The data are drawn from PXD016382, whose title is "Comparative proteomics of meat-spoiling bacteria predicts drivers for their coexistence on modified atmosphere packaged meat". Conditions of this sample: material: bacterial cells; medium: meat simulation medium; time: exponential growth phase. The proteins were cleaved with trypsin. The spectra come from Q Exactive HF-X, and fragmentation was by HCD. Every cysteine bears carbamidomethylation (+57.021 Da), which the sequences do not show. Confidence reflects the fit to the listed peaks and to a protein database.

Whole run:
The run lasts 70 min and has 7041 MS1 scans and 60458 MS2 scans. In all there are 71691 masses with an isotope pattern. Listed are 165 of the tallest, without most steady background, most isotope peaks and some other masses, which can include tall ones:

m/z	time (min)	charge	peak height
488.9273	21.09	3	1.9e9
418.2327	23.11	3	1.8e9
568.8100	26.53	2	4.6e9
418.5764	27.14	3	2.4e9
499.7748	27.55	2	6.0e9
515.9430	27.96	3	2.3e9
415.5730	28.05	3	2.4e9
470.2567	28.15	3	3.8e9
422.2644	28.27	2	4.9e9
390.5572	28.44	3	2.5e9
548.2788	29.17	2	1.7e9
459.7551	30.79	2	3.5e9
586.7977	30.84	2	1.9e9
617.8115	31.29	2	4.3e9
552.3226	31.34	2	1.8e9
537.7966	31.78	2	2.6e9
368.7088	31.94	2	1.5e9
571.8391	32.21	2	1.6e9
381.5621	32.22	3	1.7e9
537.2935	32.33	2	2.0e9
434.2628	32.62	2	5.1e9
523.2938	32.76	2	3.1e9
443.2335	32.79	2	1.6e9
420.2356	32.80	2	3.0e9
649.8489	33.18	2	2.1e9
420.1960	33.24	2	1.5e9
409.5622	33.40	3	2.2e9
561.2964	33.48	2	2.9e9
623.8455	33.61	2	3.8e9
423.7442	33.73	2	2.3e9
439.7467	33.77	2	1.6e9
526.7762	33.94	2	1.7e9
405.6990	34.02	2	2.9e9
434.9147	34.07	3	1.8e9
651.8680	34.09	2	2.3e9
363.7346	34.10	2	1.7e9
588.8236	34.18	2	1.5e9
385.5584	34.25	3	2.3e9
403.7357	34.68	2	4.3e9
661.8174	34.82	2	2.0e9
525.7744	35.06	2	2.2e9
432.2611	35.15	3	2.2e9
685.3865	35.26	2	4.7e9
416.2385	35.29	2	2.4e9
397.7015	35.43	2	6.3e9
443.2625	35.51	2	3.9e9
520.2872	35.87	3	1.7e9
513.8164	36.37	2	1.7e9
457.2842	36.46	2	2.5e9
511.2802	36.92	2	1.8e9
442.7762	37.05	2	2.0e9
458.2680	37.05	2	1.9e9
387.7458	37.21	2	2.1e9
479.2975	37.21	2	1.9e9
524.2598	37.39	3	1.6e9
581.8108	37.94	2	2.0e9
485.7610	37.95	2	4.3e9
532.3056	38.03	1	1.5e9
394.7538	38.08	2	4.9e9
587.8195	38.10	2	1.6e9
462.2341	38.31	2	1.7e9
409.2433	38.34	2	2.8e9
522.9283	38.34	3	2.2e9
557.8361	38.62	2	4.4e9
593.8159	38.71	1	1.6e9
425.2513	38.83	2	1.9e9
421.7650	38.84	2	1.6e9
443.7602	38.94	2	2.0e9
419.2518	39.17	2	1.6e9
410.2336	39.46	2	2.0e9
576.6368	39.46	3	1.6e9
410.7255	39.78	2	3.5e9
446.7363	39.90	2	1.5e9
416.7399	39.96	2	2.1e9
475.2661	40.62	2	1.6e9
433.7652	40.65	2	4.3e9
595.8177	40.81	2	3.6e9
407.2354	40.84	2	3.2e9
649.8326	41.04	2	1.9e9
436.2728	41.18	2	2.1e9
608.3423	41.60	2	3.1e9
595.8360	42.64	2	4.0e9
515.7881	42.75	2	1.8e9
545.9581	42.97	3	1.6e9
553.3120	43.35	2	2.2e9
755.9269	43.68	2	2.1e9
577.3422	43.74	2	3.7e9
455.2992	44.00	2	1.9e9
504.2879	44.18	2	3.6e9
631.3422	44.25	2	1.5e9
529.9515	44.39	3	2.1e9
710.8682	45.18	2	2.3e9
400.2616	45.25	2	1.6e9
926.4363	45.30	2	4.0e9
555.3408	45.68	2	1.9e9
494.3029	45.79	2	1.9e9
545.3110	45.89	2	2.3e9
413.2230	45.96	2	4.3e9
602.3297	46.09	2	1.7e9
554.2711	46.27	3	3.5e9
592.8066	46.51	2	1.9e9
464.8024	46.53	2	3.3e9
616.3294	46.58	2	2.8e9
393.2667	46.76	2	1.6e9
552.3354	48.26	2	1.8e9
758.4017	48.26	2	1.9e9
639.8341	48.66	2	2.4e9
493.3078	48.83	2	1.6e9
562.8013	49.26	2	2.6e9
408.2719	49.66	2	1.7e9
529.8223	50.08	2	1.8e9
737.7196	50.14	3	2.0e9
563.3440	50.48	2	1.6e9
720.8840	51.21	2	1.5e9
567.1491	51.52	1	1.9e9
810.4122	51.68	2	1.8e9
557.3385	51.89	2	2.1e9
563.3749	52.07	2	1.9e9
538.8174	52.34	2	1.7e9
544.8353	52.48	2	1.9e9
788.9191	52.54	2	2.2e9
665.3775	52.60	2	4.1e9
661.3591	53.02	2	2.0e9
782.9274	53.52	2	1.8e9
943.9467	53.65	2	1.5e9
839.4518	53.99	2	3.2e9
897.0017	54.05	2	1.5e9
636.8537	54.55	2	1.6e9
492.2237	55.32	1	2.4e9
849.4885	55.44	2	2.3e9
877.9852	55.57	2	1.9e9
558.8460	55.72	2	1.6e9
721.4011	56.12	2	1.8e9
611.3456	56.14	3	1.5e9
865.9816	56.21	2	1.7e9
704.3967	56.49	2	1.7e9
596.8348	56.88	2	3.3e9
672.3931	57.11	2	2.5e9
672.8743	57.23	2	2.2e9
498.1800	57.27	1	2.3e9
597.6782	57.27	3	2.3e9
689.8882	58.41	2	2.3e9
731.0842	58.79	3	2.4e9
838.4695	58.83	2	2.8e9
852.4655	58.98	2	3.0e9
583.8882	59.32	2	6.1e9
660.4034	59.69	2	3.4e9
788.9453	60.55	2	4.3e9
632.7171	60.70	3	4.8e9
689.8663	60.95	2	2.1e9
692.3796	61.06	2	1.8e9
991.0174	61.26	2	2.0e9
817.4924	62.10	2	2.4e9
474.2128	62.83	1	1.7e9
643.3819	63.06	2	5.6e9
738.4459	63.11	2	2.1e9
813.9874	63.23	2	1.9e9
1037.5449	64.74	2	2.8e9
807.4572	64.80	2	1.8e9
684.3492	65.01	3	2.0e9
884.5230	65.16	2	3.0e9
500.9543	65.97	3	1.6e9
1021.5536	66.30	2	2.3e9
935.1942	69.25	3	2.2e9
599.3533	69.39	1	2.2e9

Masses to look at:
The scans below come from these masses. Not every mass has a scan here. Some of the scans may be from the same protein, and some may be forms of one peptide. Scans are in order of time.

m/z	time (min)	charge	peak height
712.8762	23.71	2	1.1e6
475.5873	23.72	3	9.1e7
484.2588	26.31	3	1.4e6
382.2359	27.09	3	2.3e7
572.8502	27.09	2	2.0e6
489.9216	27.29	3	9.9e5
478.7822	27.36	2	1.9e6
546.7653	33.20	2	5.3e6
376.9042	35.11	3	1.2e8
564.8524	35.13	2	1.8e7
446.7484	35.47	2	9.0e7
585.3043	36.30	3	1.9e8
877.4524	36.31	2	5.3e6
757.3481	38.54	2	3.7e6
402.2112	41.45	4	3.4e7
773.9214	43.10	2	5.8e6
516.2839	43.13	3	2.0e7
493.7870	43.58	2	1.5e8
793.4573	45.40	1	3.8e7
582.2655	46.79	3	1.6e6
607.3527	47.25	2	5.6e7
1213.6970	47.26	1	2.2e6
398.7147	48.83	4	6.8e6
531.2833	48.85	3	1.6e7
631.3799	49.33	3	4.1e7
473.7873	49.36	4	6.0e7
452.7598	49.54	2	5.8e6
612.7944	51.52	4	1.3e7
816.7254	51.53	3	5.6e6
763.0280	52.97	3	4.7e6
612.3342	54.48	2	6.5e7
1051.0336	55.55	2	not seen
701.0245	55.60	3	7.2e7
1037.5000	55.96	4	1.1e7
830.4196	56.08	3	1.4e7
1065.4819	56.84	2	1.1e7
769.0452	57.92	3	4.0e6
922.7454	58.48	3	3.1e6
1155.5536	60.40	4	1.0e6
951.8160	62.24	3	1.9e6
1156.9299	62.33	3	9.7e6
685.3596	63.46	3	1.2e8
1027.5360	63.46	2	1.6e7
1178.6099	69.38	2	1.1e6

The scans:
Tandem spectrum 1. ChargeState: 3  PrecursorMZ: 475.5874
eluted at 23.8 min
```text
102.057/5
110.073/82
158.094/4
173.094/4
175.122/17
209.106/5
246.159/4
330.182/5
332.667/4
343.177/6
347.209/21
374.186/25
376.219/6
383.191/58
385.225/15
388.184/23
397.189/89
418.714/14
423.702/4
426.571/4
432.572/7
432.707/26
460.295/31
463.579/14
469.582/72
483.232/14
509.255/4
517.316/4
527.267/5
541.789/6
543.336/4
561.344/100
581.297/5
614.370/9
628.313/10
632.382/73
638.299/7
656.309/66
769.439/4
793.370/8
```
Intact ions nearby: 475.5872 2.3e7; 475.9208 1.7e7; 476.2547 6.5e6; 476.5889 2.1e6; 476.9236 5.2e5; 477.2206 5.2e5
Annotation:
561.344 y5
397.189 b7^2+
110.073 imm H
632.382 y6
469.582 precursor-H2O^3+
656.309 b6
460.295 y4
432.707 b8^2+
388.184 b7-H2O^2+
347.209 y3
175.122 y1
385.225 y7^2+
483.232 b9^2+
628.313 a6
614.370 y6-H2O
793.370 b7
638.299 b6-H2O
432.572 y12^3+
541.789 y10^2+
343.177 b3
376.219 y7-H2O^2+
581.297 b11-H2O^2+
102.057 a1
209.106 internal HA
527.267 b5
330.182 y3-NH3
158.094 y1-NH3
769.439 y7
173.094 internal AT
246.159 y2
423.702 b8-H2O^2+
543.336 y5-H2O
509.255 b5-H2O
Sequence: EGRPSEHATLTAR (99%)

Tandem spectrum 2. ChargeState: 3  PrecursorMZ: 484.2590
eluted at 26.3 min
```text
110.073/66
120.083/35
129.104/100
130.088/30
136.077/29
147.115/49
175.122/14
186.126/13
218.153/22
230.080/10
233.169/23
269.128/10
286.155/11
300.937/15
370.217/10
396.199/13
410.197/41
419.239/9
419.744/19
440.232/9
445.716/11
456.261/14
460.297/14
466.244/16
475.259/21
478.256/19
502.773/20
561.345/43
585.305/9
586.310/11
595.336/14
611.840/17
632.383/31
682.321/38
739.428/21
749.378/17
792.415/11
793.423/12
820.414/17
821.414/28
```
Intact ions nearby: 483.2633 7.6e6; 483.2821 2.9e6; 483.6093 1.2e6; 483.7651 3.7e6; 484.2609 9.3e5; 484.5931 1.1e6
Annotation:
110.073 imm H
561.345 y5
410.197 b7^2+
682.321 b6
632.383 y6
478.256 precursor-H2O^3+
466.244 b4
175.122 y1
460.297 y4
445.716 b8^2+
Sequence: [+26.0157]-EGRPSEHATLTAR (35%)

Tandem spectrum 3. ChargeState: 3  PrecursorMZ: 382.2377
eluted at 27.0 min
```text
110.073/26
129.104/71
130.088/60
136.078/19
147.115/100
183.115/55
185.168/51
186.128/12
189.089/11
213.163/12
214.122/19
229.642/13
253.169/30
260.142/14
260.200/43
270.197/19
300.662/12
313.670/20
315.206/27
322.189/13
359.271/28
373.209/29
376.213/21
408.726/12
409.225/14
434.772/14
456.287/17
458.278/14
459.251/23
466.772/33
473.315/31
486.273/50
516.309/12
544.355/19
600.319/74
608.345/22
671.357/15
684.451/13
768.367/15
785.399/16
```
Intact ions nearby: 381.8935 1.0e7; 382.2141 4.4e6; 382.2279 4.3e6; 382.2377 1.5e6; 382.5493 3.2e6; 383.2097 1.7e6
Annotation:
147.115 y1
129.104 y1-H2O
130.088 y1-NH3
185.168 a2
466.772 y8^2+
315.206 y3
434.772 y8-CH4SO^2+
684.451 y6
213.163 b2
516.309 y9^2+
Sequence: IVTM[+15.9949]QIKPAK (99%)

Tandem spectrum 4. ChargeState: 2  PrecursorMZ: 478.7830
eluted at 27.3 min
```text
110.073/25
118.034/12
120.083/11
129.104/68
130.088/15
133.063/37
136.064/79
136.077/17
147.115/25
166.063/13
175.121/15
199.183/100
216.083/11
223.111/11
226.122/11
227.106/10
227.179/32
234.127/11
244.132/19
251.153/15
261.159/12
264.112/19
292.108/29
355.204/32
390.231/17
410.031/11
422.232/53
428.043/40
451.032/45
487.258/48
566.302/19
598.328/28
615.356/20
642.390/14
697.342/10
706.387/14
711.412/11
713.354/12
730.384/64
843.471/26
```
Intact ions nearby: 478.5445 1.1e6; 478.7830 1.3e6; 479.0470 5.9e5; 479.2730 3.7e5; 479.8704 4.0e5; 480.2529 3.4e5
Annotation:
199.183 a2
730.384 y6
487.258 y4
133.063 y1
355.204 internal KPE
227.179 b2
598.328 y5-NH3
843.471 y7
615.356 y5
244.132 y4^2+
713.354 y6-NH3
261.159 y2
227.106 internal PE
Sequence: LLDKPEKN (99%)

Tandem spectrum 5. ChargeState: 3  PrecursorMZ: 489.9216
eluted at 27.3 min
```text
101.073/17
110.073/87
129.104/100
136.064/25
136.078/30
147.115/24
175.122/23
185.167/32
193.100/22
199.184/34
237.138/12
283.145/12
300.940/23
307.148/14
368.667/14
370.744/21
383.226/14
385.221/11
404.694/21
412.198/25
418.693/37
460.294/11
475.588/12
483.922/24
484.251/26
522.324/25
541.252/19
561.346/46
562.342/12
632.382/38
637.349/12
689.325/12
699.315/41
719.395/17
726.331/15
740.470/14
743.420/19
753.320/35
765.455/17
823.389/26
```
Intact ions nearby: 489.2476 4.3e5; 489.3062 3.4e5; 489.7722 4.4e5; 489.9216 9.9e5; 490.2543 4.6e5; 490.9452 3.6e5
Annotation: nothing assigned
Sequence: not identified

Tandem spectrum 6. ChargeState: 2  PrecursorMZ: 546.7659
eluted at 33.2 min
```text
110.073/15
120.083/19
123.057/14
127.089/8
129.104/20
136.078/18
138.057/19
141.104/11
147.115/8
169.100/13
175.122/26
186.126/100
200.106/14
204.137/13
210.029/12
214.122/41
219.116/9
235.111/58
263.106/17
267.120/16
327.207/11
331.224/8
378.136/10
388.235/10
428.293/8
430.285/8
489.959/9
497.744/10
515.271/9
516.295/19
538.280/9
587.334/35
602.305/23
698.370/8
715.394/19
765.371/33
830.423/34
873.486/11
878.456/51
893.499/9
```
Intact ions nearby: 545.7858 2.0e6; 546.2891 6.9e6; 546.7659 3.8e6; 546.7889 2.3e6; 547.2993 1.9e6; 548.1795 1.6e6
Annotation: nothing assigned
Sequence: unidentified

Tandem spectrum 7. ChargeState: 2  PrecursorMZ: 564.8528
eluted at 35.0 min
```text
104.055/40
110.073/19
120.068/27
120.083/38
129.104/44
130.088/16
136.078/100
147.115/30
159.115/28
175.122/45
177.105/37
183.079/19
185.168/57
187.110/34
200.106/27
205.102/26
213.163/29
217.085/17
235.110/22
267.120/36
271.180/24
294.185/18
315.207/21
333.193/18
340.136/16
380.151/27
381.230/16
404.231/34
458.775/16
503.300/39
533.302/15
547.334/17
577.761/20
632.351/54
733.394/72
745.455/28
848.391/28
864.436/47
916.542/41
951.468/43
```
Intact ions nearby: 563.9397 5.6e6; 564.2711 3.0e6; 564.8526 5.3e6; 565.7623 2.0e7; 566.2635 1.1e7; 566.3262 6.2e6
Against scan 3, this peptide measures about 16.00 Da lighter. The peaks in common include that scan's b2, y1 and y3. Moved by the same mass, divided by the ion's charge: scan 3's y8^2+ to 458.775.
Annotation:
185.168 a2
129.104 y1-H2O
916.542 y8
104.055 imm M
147.115 y1
213.163 b2
315.207 y3
458.775 y8^2+
130.088 y1-NH3
Sequence: IVTMQIKPAK (90%)

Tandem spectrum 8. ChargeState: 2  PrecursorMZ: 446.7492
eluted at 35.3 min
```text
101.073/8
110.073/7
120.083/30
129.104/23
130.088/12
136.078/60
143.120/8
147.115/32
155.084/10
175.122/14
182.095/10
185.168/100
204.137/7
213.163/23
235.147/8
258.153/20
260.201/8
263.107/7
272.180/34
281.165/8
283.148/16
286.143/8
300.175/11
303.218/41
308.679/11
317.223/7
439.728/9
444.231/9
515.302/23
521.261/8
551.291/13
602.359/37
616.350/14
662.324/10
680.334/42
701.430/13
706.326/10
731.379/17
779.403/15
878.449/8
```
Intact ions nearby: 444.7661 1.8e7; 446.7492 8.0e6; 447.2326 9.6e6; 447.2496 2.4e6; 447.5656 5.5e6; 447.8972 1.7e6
Annotation:
185.168 a2
680.334 y5
147.115 y1
120.083 imm F
213.163 b2
129.104 y1-H2O
779.403 y6
551.291 y4
130.088 y1-NH3
662.324 y5-H2O
101.073 imm Q
Sequence: LVEFQEK (95%)

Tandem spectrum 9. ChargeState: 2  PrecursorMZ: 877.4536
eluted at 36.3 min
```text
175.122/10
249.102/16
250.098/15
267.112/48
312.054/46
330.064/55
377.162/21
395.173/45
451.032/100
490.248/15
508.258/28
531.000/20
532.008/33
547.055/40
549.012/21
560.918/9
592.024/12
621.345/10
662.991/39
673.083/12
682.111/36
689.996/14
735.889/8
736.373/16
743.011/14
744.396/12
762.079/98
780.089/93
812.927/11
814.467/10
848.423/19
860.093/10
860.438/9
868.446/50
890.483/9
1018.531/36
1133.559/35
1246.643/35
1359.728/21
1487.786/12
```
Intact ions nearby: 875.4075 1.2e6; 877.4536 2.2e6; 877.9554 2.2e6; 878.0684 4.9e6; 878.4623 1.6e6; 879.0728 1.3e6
Annotation:
868.446 precursor-H2O^2+
267.112 b2
395.173 b3
1018.531 y9
1133.559 y10
1246.643 y11
508.258 b4
1359.728 y12
377.162 b3-H2O
848.423 y7
249.102 b2-H2O
736.373 b6
490.248 b4-H2O
1487.786 y13
744.396 y13^2+
812.927 y14^2+
621.345 b5
175.122 y1
735.889 y13-NH3^2+
Sequence: EHQIIDGLGEEETKR (99%)

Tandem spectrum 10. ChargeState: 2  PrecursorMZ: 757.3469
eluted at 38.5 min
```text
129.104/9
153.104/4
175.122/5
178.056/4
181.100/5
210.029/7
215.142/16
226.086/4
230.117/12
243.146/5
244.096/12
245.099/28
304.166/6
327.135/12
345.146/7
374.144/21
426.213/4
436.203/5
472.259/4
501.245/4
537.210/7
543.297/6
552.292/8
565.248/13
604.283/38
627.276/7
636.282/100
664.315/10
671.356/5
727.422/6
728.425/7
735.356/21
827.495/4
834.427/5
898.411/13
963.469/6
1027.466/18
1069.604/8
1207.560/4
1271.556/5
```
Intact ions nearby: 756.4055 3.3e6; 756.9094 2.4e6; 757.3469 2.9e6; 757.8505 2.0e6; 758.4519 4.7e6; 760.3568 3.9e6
Annotation:
636.282 y10^2+
604.283 y10-CH4SO^2+
245.099 internal PM[+15.9949]
374.144 internal PM[+15.9949]E
735.356 y6
1027.466 y8
215.142 a2
565.248 y4
664.315 y5
537.210 internal PM[+15.9949]EY
627.276 y10-H2O^2+
963.469 y8-CH4SO
436.203 y3
834.427 y7-CH4SO
1271.556 y10
175.122 y1
671.356 y6-CH4SO
1207.560 y10-CH4SO
501.245 y4-CH4SO
Sequence: ELPM[+15.9949]EYAVEM[+15.9949]NR (99%)

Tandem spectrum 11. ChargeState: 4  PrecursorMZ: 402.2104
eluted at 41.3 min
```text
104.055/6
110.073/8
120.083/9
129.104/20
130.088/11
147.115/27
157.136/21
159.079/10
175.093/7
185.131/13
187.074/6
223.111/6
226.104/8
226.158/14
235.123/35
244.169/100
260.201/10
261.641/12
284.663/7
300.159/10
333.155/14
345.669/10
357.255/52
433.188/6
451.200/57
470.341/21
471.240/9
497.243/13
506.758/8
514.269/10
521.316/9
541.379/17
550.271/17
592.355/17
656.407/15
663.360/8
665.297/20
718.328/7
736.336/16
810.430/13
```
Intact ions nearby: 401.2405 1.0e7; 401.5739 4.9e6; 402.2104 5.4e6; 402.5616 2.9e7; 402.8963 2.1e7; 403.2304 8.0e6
Annotation:
497.243 b6-H2O
159.079 b2
110.073 imm H
Sequence: GTDGLAHISELAHER (35%); else IAHEFENEFEVIK via the M+1 peak (15%)

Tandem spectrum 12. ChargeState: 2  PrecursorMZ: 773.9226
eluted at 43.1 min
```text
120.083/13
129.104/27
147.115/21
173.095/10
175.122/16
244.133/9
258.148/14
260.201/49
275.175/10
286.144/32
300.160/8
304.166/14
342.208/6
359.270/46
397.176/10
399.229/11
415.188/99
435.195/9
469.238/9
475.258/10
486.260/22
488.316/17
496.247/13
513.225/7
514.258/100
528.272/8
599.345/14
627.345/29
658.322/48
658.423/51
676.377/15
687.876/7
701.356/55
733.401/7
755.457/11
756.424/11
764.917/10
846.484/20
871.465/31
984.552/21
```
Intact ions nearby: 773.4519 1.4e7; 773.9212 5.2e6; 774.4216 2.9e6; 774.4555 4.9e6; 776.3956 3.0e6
Annotation:
701.356 y6
871.465 y8
129.104 y1-H2O
984.552 y9
147.115 y1
846.484 b8
676.377 b6
258.148 y2-NH3
120.083 imm F
173.095 b2
764.917 precursor-H2O^2+
275.175 y2
475.258 y4
435.195 b4
687.876 y12^2+
733.401 b7
Sequence: ATFDKLGIPEAEQK (99%)

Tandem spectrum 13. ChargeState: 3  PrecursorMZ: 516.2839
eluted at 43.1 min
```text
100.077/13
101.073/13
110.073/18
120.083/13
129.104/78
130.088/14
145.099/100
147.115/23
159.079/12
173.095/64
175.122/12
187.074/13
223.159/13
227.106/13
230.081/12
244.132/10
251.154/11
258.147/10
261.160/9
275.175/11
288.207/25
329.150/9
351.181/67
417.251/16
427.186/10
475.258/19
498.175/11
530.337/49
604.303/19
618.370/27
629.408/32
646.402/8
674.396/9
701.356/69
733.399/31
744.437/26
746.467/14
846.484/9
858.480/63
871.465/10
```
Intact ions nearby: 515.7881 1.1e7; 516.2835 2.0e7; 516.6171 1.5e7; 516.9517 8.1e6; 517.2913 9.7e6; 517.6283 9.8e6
Same neutral mass as scan 12, in a different charge state and at about the same time. Shared peaks include that scan's b2, b7, b8, y1, y2, y4, y6 and y8.
Annotation:
145.099 a2
129.104 y1-H2O
701.356 y6
351.181 y6^2+
173.095 b2
733.399 b7
147.115 y1
475.258 y4
604.303 y5
130.088 y1-NH3
227.106 internal PE
101.073 imm Q
120.083 imm F
275.175 y2
258.147 y2-NH3
871.465 y8
427.186 internal PEAE
244.132 internal DK
329.150 internal AEQ
846.484 b8
Sequence: ATFDKLGIPEAEQK (99%)
Another precursor seems to contribute: TANDVLEIR [z=2] - y1 175.122, y2 288.207, y3 417.251, y4 530.337, y5 629.408, y6 744.437, y7 858.480

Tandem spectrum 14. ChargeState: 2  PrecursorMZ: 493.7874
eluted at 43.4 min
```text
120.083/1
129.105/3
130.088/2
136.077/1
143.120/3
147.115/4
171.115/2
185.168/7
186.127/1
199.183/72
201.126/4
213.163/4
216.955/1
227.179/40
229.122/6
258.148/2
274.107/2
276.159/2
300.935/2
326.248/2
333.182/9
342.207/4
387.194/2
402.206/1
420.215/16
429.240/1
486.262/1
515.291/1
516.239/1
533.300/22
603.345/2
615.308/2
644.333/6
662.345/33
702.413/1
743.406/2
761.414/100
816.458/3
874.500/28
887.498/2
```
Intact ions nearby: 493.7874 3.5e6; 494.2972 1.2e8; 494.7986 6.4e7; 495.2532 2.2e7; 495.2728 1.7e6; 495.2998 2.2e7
Annotation:
147.115 y1
129.105 y1-H2O
143.120 a2
816.458 y7
887.498 y8
171.115 b2
603.345 y5
130.088 y1-NH3
702.413 y6
Sequence: VANVEDVLK (90%)
Another precursor seems to contribute: ILVELSGEK [z=2] - b2 227.179, y2 276.159, b3 326.248, y3 333.182, y4 420.215, y5 533.300, y6 662.345, y7 761.414, y8 874.500

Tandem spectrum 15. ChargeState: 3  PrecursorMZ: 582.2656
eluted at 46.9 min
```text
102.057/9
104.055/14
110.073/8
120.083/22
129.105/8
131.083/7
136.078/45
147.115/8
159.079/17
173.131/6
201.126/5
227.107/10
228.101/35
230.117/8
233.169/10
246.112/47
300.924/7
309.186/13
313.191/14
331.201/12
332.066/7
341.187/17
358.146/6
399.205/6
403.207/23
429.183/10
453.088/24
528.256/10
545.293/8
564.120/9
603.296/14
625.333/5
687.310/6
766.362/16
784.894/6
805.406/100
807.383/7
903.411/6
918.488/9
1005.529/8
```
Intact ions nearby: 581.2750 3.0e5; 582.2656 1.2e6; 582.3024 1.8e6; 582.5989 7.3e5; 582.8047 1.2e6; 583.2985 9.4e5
Annotation:
136.078 imm Y
120.083 imm F
766.362 y6
104.055 imm M
603.296 y5
102.057 imm E
129.105 y1-H2O
110.073 imm H
147.115 y1
358.146 b3
399.205 y3
687.310 b6
Sequence: MPELSEYEYGFHDK (90%)
Another precursor seems to contribute: TGSLPMEAVMK [z=2] - b2 159.079, b3 246.112, y7 805.406, y8 918.488, y9 1005.529

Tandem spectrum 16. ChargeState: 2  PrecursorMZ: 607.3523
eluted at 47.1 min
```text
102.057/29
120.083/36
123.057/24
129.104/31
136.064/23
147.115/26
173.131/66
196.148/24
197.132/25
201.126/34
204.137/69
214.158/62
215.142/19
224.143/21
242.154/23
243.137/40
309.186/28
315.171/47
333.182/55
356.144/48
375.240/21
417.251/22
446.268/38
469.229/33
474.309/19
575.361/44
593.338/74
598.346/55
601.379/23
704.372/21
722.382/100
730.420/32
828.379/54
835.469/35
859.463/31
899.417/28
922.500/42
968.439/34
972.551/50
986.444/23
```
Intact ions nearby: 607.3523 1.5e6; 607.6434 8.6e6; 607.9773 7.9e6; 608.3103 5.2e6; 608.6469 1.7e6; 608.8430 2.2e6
Annotation:
214.158 a2
598.346 precursor-H2O^2+
972.551 y9
201.126 y2-NH3
730.420 y7
129.104 y1-H2O
859.463 y8
102.057 imm E
147.115 y1
242.154 b2
601.379 y6
417.251 y4
224.143 b2-H2O
Sequence: QILEEALAQAK (99%)
Another precursor seems to contribute: MSHISTGGGASLEFIEGK [z=3] - y2 204.137, y3 333.182, b3 356.144, y4 446.268, b4 469.229, y5 593.338, y6 722.382, b9 828.379, y7 835.469, b10 899.417, y8 922.500, b11 986.444

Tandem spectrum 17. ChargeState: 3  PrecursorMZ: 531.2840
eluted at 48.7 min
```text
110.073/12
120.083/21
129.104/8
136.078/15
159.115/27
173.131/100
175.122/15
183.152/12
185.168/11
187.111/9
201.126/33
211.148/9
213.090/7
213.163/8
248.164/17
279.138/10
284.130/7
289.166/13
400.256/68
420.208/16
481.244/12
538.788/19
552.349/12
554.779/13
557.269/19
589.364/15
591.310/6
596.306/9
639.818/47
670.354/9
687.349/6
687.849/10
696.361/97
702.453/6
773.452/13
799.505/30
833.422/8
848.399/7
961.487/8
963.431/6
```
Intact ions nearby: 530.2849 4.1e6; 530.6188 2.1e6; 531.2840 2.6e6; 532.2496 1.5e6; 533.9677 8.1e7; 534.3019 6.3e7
Annotation:
173.131 a2
696.361 y11^2+
639.818 y10^2+
201.126 b2
538.788 y8^2+
175.122 y1
687.849 y11-NH3^2+
596.306 y9^2+
591.310 y4
687.349 y11-H2O^2+
Sequence: SILSDLEKDEMRR (90%)

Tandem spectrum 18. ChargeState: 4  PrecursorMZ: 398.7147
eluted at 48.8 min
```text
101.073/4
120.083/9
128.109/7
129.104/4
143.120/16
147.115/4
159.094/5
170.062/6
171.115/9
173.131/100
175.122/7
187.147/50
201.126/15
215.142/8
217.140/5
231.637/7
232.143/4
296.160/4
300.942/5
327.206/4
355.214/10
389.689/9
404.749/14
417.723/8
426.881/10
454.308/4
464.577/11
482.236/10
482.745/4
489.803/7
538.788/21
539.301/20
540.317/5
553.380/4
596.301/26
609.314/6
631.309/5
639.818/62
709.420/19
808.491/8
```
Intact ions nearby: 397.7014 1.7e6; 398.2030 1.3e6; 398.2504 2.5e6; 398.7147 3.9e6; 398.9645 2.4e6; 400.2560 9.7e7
Same neutral mass as scan 17, in a different charge state and at about the same time. Recurring here: scan 17's b2, y1, y8^2+, y9^2+ and y10^2+.
Annotation:
173.131 a2
639.818 y10^2+
596.301 y9^2+
538.788 y8^2+
201.126 b2
464.577 y11^3+
426.881 y10^3+
417.723 y6^2+
175.122 y1
231.637 y3^2+
631.309 b11^2+
296.160 y4^2+
Sequence: SILSDLEKDEMRR (99%)

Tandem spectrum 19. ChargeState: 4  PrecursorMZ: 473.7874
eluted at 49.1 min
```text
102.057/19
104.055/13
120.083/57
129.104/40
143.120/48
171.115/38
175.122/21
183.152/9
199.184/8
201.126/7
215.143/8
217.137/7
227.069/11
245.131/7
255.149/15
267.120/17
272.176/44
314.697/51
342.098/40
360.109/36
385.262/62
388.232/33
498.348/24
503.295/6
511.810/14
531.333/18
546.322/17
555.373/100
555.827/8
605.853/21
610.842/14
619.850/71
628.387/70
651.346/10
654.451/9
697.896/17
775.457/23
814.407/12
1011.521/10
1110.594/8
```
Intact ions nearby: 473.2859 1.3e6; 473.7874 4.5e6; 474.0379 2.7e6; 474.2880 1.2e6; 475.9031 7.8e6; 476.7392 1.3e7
Annotation:
555.373 y5
619.850 b11^2+
385.262 y3
272.176 y2
498.348 y4
175.122 y1
102.057 imm E
697.896 b13^2+
546.322 b10-H2O^2+
255.149 y2-NH3
610.842 b11-H2O^2+
511.810 b9^2+
503.295 b14^3+
Sequence: KVDEIRPLASEVGILPR (90%)

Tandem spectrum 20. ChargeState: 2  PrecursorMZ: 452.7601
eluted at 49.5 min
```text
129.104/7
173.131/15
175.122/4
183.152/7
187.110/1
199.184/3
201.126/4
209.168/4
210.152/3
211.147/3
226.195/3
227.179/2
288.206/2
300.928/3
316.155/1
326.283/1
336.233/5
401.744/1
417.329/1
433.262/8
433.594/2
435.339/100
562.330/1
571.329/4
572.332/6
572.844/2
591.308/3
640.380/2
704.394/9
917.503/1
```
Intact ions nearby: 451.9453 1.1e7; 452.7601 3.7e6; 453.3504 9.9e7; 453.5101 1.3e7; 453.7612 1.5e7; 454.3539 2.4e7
Annotation:
173.131 a2
704.394 y6
201.126 b2
591.308 y5
Sequence: SILSDLEK (90%)

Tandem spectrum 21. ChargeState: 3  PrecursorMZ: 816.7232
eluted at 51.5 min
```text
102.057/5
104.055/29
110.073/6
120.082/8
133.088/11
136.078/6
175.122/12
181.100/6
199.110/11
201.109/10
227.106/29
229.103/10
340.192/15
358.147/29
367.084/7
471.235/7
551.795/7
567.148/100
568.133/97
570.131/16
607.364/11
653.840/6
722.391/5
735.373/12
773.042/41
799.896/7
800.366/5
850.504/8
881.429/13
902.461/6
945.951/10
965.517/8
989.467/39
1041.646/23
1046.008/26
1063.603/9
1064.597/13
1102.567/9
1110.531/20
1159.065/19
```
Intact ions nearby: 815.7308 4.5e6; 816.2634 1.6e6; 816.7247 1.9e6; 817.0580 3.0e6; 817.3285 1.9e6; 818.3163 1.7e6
Annotation:
773.042 y19^3+
989.467 y16^2+
104.055 imm M
358.147 b3
227.106 internal PE
1046.008 y17^2+
1110.531 y18^2+
1159.065 y19^2+
340.192 internal PEL
881.429 y14^2+
175.122 y1
735.373 y12^2+
199.110 internal PE-CO
607.364 y5
201.109 a2
229.103 b2
945.951 y15^2+
965.517 y8
120.082 imm F
471.235 b4
799.896 y13^2+
551.795 y9^2+
136.078 imm Y
653.840 y11^2+
110.073 imm H
722.391 y6
102.057 imm E
Sequence: MPELSEYEYGFHDKDVSVFR (99%)

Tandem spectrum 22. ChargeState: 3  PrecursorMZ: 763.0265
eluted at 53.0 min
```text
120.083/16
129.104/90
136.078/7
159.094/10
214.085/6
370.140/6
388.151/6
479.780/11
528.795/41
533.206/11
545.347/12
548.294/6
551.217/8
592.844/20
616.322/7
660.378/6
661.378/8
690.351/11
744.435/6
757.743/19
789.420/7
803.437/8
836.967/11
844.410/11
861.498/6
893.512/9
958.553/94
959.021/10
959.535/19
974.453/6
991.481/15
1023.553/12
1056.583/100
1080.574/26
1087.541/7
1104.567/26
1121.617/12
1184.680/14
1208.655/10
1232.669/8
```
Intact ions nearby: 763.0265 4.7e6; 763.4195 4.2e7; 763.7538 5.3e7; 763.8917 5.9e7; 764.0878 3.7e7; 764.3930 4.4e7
Annotation:
120.083 imm F
690.351 y7
159.094 imm W
803.437 y8
Sequence: RTFCDANATMEWIDGNIGSK via the M+1 peak (60%)

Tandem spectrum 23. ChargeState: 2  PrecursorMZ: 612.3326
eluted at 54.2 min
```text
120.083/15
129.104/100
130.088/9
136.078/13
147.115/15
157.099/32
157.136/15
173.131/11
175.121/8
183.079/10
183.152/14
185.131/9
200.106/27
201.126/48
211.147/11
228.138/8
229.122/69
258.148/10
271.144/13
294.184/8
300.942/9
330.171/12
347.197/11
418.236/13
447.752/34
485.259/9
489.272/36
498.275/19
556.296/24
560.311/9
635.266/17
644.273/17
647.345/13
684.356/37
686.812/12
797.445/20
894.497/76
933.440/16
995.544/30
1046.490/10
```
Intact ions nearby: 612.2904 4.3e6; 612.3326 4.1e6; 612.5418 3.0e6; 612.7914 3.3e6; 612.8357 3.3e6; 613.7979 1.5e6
Annotation:
894.497 y7
229.122 b2
201.126 a2
684.356 y5
489.272 y8-H2O^2+
447.752 y7^2+
995.544 y8
200.106 internal QA
556.296 y4
797.445 y6
498.275 y8^2+
120.083 imm F
183.152 internal PL-CO
136.078 imm Y
330.171 b3
211.147 internal PL
485.259 y3
175.121 y1
Sequence: VETPLQAYFR (99%)

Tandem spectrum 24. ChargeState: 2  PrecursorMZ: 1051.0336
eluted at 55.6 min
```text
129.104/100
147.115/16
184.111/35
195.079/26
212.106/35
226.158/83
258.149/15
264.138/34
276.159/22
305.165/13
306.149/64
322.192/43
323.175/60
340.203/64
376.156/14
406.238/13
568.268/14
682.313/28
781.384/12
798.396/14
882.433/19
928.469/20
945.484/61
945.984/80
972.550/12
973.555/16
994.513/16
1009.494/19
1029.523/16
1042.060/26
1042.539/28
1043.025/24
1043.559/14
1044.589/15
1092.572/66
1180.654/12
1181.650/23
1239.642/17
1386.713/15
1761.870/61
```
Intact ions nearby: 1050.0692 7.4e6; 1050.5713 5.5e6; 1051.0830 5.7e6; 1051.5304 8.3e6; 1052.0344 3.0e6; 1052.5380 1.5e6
Annotation:
129.104 y1-H2O
226.158 internal PK
945.984 y15^2+ iso1
1092.572 y9
340.203 b3
945.484 y15^2+
1761.870 y14
323.175 b3-NH3
322.192 b3-H2O
184.111 a2
212.106 b2
682.313 y5
195.079 b2-NH3
276.159 y2
1009.494 b8
882.433 y7
1239.642 y10
147.115 y1
258.149 y2-H2O
1386.713 y11
376.156 internal PYD
568.268 y4
781.384 y6
Sequence: NPKPYDFFPLTVNYEEK (99%)

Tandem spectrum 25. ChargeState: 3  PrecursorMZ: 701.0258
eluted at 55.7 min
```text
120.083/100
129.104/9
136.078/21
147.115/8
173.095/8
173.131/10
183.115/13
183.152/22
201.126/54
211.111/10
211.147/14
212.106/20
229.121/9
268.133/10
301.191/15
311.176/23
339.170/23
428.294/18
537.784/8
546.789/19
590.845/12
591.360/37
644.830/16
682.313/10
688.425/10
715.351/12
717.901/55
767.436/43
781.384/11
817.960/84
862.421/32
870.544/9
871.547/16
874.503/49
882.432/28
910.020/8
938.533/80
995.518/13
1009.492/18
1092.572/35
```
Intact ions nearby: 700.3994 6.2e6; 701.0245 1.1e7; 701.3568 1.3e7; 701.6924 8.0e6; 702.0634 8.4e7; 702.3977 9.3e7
The same neutral mass as scan 24, in a different charge state and at about the same time. The peaks in common include that scan's b2, b8, y1, y5, y6, y7 and y9.
Annotation:
120.083 imm F
1092.572 y9
862.421 b7
882.432 y7
136.078 imm Y
212.106 b2
546.789 y9^2+
1009.492 b8
995.518 y8
715.351 b6
781.384 y6
682.313 y5
129.104 y1-H2O
537.784 y9-H2O^2+
147.115 y1
Sequence: NPKPYDFFPLTVNYEEK (99%)

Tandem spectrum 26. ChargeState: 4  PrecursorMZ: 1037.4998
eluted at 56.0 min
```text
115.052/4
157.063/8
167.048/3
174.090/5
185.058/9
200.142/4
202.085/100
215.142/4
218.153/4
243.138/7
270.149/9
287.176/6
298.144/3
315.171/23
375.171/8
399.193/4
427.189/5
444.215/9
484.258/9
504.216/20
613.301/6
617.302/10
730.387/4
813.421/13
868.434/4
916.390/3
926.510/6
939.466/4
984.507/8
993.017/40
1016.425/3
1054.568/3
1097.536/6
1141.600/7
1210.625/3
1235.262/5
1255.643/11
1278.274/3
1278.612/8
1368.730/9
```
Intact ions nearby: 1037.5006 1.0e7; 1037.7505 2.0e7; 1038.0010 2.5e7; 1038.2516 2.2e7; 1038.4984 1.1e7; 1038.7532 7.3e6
Annotation:
202.085 b2
993.017 y17^2+
315.171 b3
504.216 internal PYNE
813.421 y7
1255.643 y11
617.302 internal PYNEI
444.215 b4
185.058 b2-NH3
1368.730 y12
484.258 y4
1278.612 y33^3+ iso1
984.507 y17-NH3^2+
375.171 internal PYN
243.138 internal IE
1141.600 y10
287.176 a3
926.510 y8
613.301 y5
427.189 b4-NH3
174.090 a2
1235.262 y32^3+
215.142 internal TL
218.153 y2
730.387 internal PYNEIL
200.142 y2-H2O
1278.274 y33^3+
1054.568 y9
298.144 b3-NH3
916.390 b8-NH3
1016.425 b18-H2O^2+
Sequence: SNIECDTLIMDHESTSDTIPYNEILNSQISLEHEAK (90%)
Another precursor seems to contribute: ASLETESFLSAASFQETTR [z=2] - y7 868.434, y8 939.466, y10 1097.536, y11 1210.625

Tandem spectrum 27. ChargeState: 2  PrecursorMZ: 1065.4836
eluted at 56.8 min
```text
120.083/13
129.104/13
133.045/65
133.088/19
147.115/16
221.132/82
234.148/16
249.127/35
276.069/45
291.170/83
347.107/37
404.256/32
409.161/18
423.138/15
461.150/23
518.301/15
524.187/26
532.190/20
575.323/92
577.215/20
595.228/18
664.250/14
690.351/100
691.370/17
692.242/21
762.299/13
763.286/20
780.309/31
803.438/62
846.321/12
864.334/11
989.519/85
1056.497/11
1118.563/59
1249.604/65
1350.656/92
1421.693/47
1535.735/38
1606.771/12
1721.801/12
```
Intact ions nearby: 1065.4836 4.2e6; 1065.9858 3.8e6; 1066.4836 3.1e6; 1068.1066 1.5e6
Annotation:
690.351 y7
575.323 y6
1350.656 y12
989.519 y9
291.170 y3
221.132 a2
1249.604 y11
133.045 imm C(cam)
803.438 y8
1118.563 y10
1421.693 y13
276.069 internal CD
1535.735 y14
347.107 internal CDA
249.127 b2
404.256 y4
780.309 b7
524.187 b4
461.150 internal CDAN
692.242 b6-NH3
577.215 b5-H2O
763.286 b7-NH3
595.228 b5
409.161 b3
147.115 y1
234.148 y2
423.138 internal FCD
518.301 y5
129.104 y1-H2O
120.083 imm F
762.299 b7-H2O
1721.801 y16
1606.771 y15
864.334 b8-NH3
Sequence: TFCDANATMEWIDGNIGSK (99%)

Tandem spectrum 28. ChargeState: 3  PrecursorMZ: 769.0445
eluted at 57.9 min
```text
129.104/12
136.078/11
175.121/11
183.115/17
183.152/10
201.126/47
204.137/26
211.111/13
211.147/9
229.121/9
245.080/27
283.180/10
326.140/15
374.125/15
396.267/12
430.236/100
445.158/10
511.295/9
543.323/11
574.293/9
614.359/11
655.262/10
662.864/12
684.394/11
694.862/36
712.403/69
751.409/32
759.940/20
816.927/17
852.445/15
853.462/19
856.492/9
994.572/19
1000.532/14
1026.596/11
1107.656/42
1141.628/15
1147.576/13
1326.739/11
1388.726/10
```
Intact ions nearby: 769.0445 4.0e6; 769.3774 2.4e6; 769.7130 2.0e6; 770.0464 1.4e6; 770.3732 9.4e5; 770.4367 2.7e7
Annotation:
201.126 a2
694.862 y12^2+
751.409 y13^2+
853.462 y7
816.927 y14^2+
326.140 b3-H2O
374.125 internal DEE
852.445 y15^2+
1000.532 y8
211.111 b2-H2O
1147.576 y9
662.864 y12-CH4SO^2+
175.121 y1
1388.726 y12
655.262 b6-H2O
574.293 y9^2+
229.121 b2
Sequence: EVDEEAMLGAIM[+15.9949]FGHEEIIR (90%)

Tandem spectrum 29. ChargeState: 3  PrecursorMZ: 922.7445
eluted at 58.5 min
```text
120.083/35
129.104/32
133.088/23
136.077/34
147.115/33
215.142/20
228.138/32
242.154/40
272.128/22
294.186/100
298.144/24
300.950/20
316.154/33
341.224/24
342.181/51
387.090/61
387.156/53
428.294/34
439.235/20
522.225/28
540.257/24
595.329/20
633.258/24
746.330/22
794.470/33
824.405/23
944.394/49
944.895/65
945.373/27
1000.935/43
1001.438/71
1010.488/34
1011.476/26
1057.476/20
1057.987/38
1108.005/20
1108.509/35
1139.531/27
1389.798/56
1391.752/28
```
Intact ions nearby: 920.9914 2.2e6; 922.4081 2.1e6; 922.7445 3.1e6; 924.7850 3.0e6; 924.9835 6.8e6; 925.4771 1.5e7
Annotation:
294.186 y2
1001.438 y17^2+ iso1
944.895 y16^2+ iso1
387.156 b4
944.394 y16^2+
1000.935 y17^2+
242.154 internal IQ
1057.987 y18^2+ iso1
1108.509 y19^2+ iso1
120.083 imm F
136.077 imm Y
147.115 y1
316.154 internal LSD
129.104 a2
540.257 y4
633.258 b6-H2O
298.144 internal LSD-H2O
272.128 b3
215.142 internal TI
1108.005 y19^2+
1057.476 y18^2+
Sequence: VGDDYTILSDIQGM[+15.9949]EDHFGDMDFK via the M+2 peak (85%)

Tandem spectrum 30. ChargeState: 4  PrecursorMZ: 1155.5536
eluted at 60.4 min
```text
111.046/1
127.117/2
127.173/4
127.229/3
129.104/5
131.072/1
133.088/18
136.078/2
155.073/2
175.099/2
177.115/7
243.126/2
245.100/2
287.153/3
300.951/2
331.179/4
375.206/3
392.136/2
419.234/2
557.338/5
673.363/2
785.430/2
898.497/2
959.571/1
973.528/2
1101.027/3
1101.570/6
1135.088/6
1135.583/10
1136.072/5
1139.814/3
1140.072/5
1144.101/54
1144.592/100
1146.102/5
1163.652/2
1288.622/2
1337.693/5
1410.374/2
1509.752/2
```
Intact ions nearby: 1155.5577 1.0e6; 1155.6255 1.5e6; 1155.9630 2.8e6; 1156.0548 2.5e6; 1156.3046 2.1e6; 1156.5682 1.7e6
Annotation:
129.104 y1-H2O
557.338 y5
392.136 b3
245.100 b2
136.078 imm Y
1288.622 y11
Sequence: M[+15.9949]PM[+15.9949]PQWGGDLSELKFEDITYYVKPSEGTVSDWDEVPAEIK (60%)

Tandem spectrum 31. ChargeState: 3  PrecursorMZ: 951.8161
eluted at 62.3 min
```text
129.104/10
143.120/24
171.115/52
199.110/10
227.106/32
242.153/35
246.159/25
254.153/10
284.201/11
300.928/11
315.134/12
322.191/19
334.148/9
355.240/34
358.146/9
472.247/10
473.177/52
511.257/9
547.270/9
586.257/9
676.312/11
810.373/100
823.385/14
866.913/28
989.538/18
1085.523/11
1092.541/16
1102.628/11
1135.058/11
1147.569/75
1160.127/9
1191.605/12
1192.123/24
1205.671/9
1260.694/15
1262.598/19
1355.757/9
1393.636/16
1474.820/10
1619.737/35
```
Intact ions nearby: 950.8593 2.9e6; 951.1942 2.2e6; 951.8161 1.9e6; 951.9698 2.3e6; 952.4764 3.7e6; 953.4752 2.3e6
Annotation:
171.115 b2
143.120 a2
322.191 y2
1092.541 y8
472.247 b5
254.153 b3-H2O
Sequence: GLTAEIVTEISNM[+15.9949]KEEPQWMLDFR (55%)

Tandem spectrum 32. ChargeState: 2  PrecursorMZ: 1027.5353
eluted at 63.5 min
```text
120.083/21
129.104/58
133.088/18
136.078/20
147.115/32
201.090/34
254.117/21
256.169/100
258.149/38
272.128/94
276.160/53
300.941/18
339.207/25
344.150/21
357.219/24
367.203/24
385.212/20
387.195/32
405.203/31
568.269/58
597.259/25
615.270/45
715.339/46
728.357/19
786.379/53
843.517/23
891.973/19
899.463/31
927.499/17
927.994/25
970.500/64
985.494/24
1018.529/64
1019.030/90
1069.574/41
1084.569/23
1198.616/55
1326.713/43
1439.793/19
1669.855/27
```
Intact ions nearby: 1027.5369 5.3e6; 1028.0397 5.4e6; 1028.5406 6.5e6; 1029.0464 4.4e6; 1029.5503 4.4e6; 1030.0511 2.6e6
Annotation:
256.169 internal AAI
272.128 b3
1019.030 precursor-NH3^2+
970.500 y8
1018.529 precursor-H2O^2+
568.269 y4
129.104 y1-H2O
1198.616 y10
786.379 y6
276.160 y2
715.339 y5
615.270 b6
1326.713 y11
1069.574 y9
258.149 y2-H2O
201.090 b2
147.115 y1
387.195 y3-H2O
405.203 y3
899.463 y7
1669.855 y14
927.994 y16^2+ iso1
597.259 b6-H2O
985.494 b9
357.219 a4
367.203 b4-H2O
1084.569 b10
344.150 internal IDD
120.083 imm F
254.117 b3-H2O
136.078 imm Y
385.212 b4
1439.793 y12
891.973 y15^2+
728.357 b7
927.499 y16^2+
Sequence: EAAIDDLKEVALAFYEEK (99%)

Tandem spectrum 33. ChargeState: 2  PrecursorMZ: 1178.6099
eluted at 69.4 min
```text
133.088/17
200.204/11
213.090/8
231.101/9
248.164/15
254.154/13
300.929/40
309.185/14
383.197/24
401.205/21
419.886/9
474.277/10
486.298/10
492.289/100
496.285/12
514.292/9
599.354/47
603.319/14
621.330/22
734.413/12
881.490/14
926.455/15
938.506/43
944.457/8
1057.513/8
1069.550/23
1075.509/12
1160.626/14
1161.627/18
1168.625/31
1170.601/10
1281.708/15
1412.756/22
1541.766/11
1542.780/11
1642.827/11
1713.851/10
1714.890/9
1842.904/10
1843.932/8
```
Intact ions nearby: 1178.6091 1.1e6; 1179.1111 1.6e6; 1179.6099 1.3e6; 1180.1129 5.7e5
Annotation:
492.289 y4
938.506 y8
1168.625 y10
383.197 b4-H2O
1069.550 y9
621.330 y5
1412.756 y12
401.205 b4
1281.708 y11
926.455 b9-H2O
248.164 y2
603.319 y5-H2O
881.490 y7
254.154 b3-H2O
1075.509 b10
496.285 b5-H2O
734.413 y6
1542.780 y13 iso1
1642.827 y14
1541.766 y13
1713.851 y15
1170.601 b11-H2O
486.298 a5
1842.904 y16
474.277 y4-H2O
514.292 b5
231.101 internal TE
1057.513 b10-H2O
213.090 internal TE-H2O
944.457 b9
Sequence: GLTEIEATEMIVMGFIEPFTK (99%)

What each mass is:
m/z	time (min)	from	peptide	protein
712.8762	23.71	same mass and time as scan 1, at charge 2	EGRPSEHATLTAR	pnp
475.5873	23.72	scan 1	EGRPSEHATLTAR	pnp
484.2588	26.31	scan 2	[+26.0157]-EGRPSEHATLTAR (only a guess)	pnp, if the peptide is right
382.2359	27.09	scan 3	IVTM[+15.9949]QIKPAK	pnp
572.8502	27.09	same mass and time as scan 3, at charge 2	IVTM[+15.9949]QIKPAK	pnp
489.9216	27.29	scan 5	unlabelled	-
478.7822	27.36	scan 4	LLDKPEKN	pnp
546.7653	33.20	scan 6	unlabelled	-
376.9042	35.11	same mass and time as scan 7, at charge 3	IVTMQIKPAK	pnp
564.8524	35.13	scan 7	IVTMQIKPAK	pnp
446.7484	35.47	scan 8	LVEFQEK	pnp
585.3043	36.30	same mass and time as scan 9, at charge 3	EHQIIDGLGEEETKR	pnp
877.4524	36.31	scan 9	EHQIIDGLGEEETKR	pnp
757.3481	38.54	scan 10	ELPM[+15.9949]EYAVEM[+15.9949]NR	sufB
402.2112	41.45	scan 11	GTDGLAHISELAHER (only a guess)	pnp, if the peptide is right
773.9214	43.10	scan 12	ATFDKLGIPEAEQK	sufB
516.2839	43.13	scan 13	ATFDKLGIPEAEQK	sufB
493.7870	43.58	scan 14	VANVEDVLK	pnp
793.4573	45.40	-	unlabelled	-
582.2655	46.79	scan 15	MPELSEYEYGFHDK	sufB
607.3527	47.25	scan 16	QILEEALAQAK	pnp
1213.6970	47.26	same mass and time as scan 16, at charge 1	QILEEALAQAK	pnp
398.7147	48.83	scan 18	SILSDLEKDEMRR	pnp
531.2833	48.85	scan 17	SILSDLEKDEMRR	pnp
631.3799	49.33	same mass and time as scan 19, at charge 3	KVDEIRPLASEVGILPR	pnp
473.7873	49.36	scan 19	KVDEIRPLASEVGILPR	pnp
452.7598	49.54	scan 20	SILSDLEK	pnp
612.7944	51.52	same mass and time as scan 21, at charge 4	MPELSEYEYGFHDKDVSVFR	sufB
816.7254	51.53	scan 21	MPELSEYEYGFHDKDVSVFR	sufB
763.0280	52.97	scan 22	RTFCDANATMEWIDGNIGSK via the M+1 peak (uncertain)	sufB, if the peptide is right
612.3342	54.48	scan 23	VETPLQAYFR	sufB
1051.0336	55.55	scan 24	NPKPYDFFPLTVNYEEK	pnp
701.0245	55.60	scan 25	NPKPYDFFPLTVNYEEK	pnp
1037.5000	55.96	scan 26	SNIECDTLIMDHESTSDTIPYNEILNSQISLEHEAK	sufB
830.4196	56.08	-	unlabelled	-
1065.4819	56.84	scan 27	TFCDANATMEWIDGNIGSK	sufB
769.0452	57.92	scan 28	EVDEEAMLGAIM[+15.9949]FGHEEIIR	pnp
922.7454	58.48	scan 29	VGDDYTILSDIQGM[+15.9949]EDHFGDMDFK via the M+2 peak	pnp
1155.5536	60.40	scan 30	M[+15.9949]PM[+15.9949]PQWGGDLSELKFEDITYYVKPSEGTVSDWDEVPAEIK (uncertain)	sufB, if the peptide is right
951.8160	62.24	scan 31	GLTAEIVTEISNM[+15.9949]KEEPQWMLDFR (uncertain)	sufB, if the peptide is right
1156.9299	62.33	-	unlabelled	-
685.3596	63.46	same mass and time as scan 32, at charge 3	EAAIDDLKEVALAFYEEK	pnp
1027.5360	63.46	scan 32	EAAIDDLKEVALAFYEEK	pnp
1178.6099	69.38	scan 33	GLTEIEATEMIVMGFIEPFTK	sufB

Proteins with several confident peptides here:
- Scans 1, 3, 4, 7, 8, 9, 14, 16, 17, 18, 19, 20, 24, 25, 28, 29 and 32: 14 peptides of Polyribonucleotide nucleotidyltransferase (pnp, A0A1D2KHP7). These scans cover residues 49-65, 80-92, 194-220, 266-283, 299-311, 324-340, 365-379, 475-498, 521-531, 559-568, 663-671 and 696-703 of its 703 residues. Scans 2 and 11 may belong here too.
- Scans 10, 12, 13, 15, 21, 23, 26, 27 and 33: 8 peptides of Fe-S cluster assembly protein SufB (sufB, A0A1D2KL64). These scans cover residues 5-24, 101-114, 194-203, 276-294, 371-406 and 422-454 of its 465 residues. Scans 22, 30 and 31 may belong here too.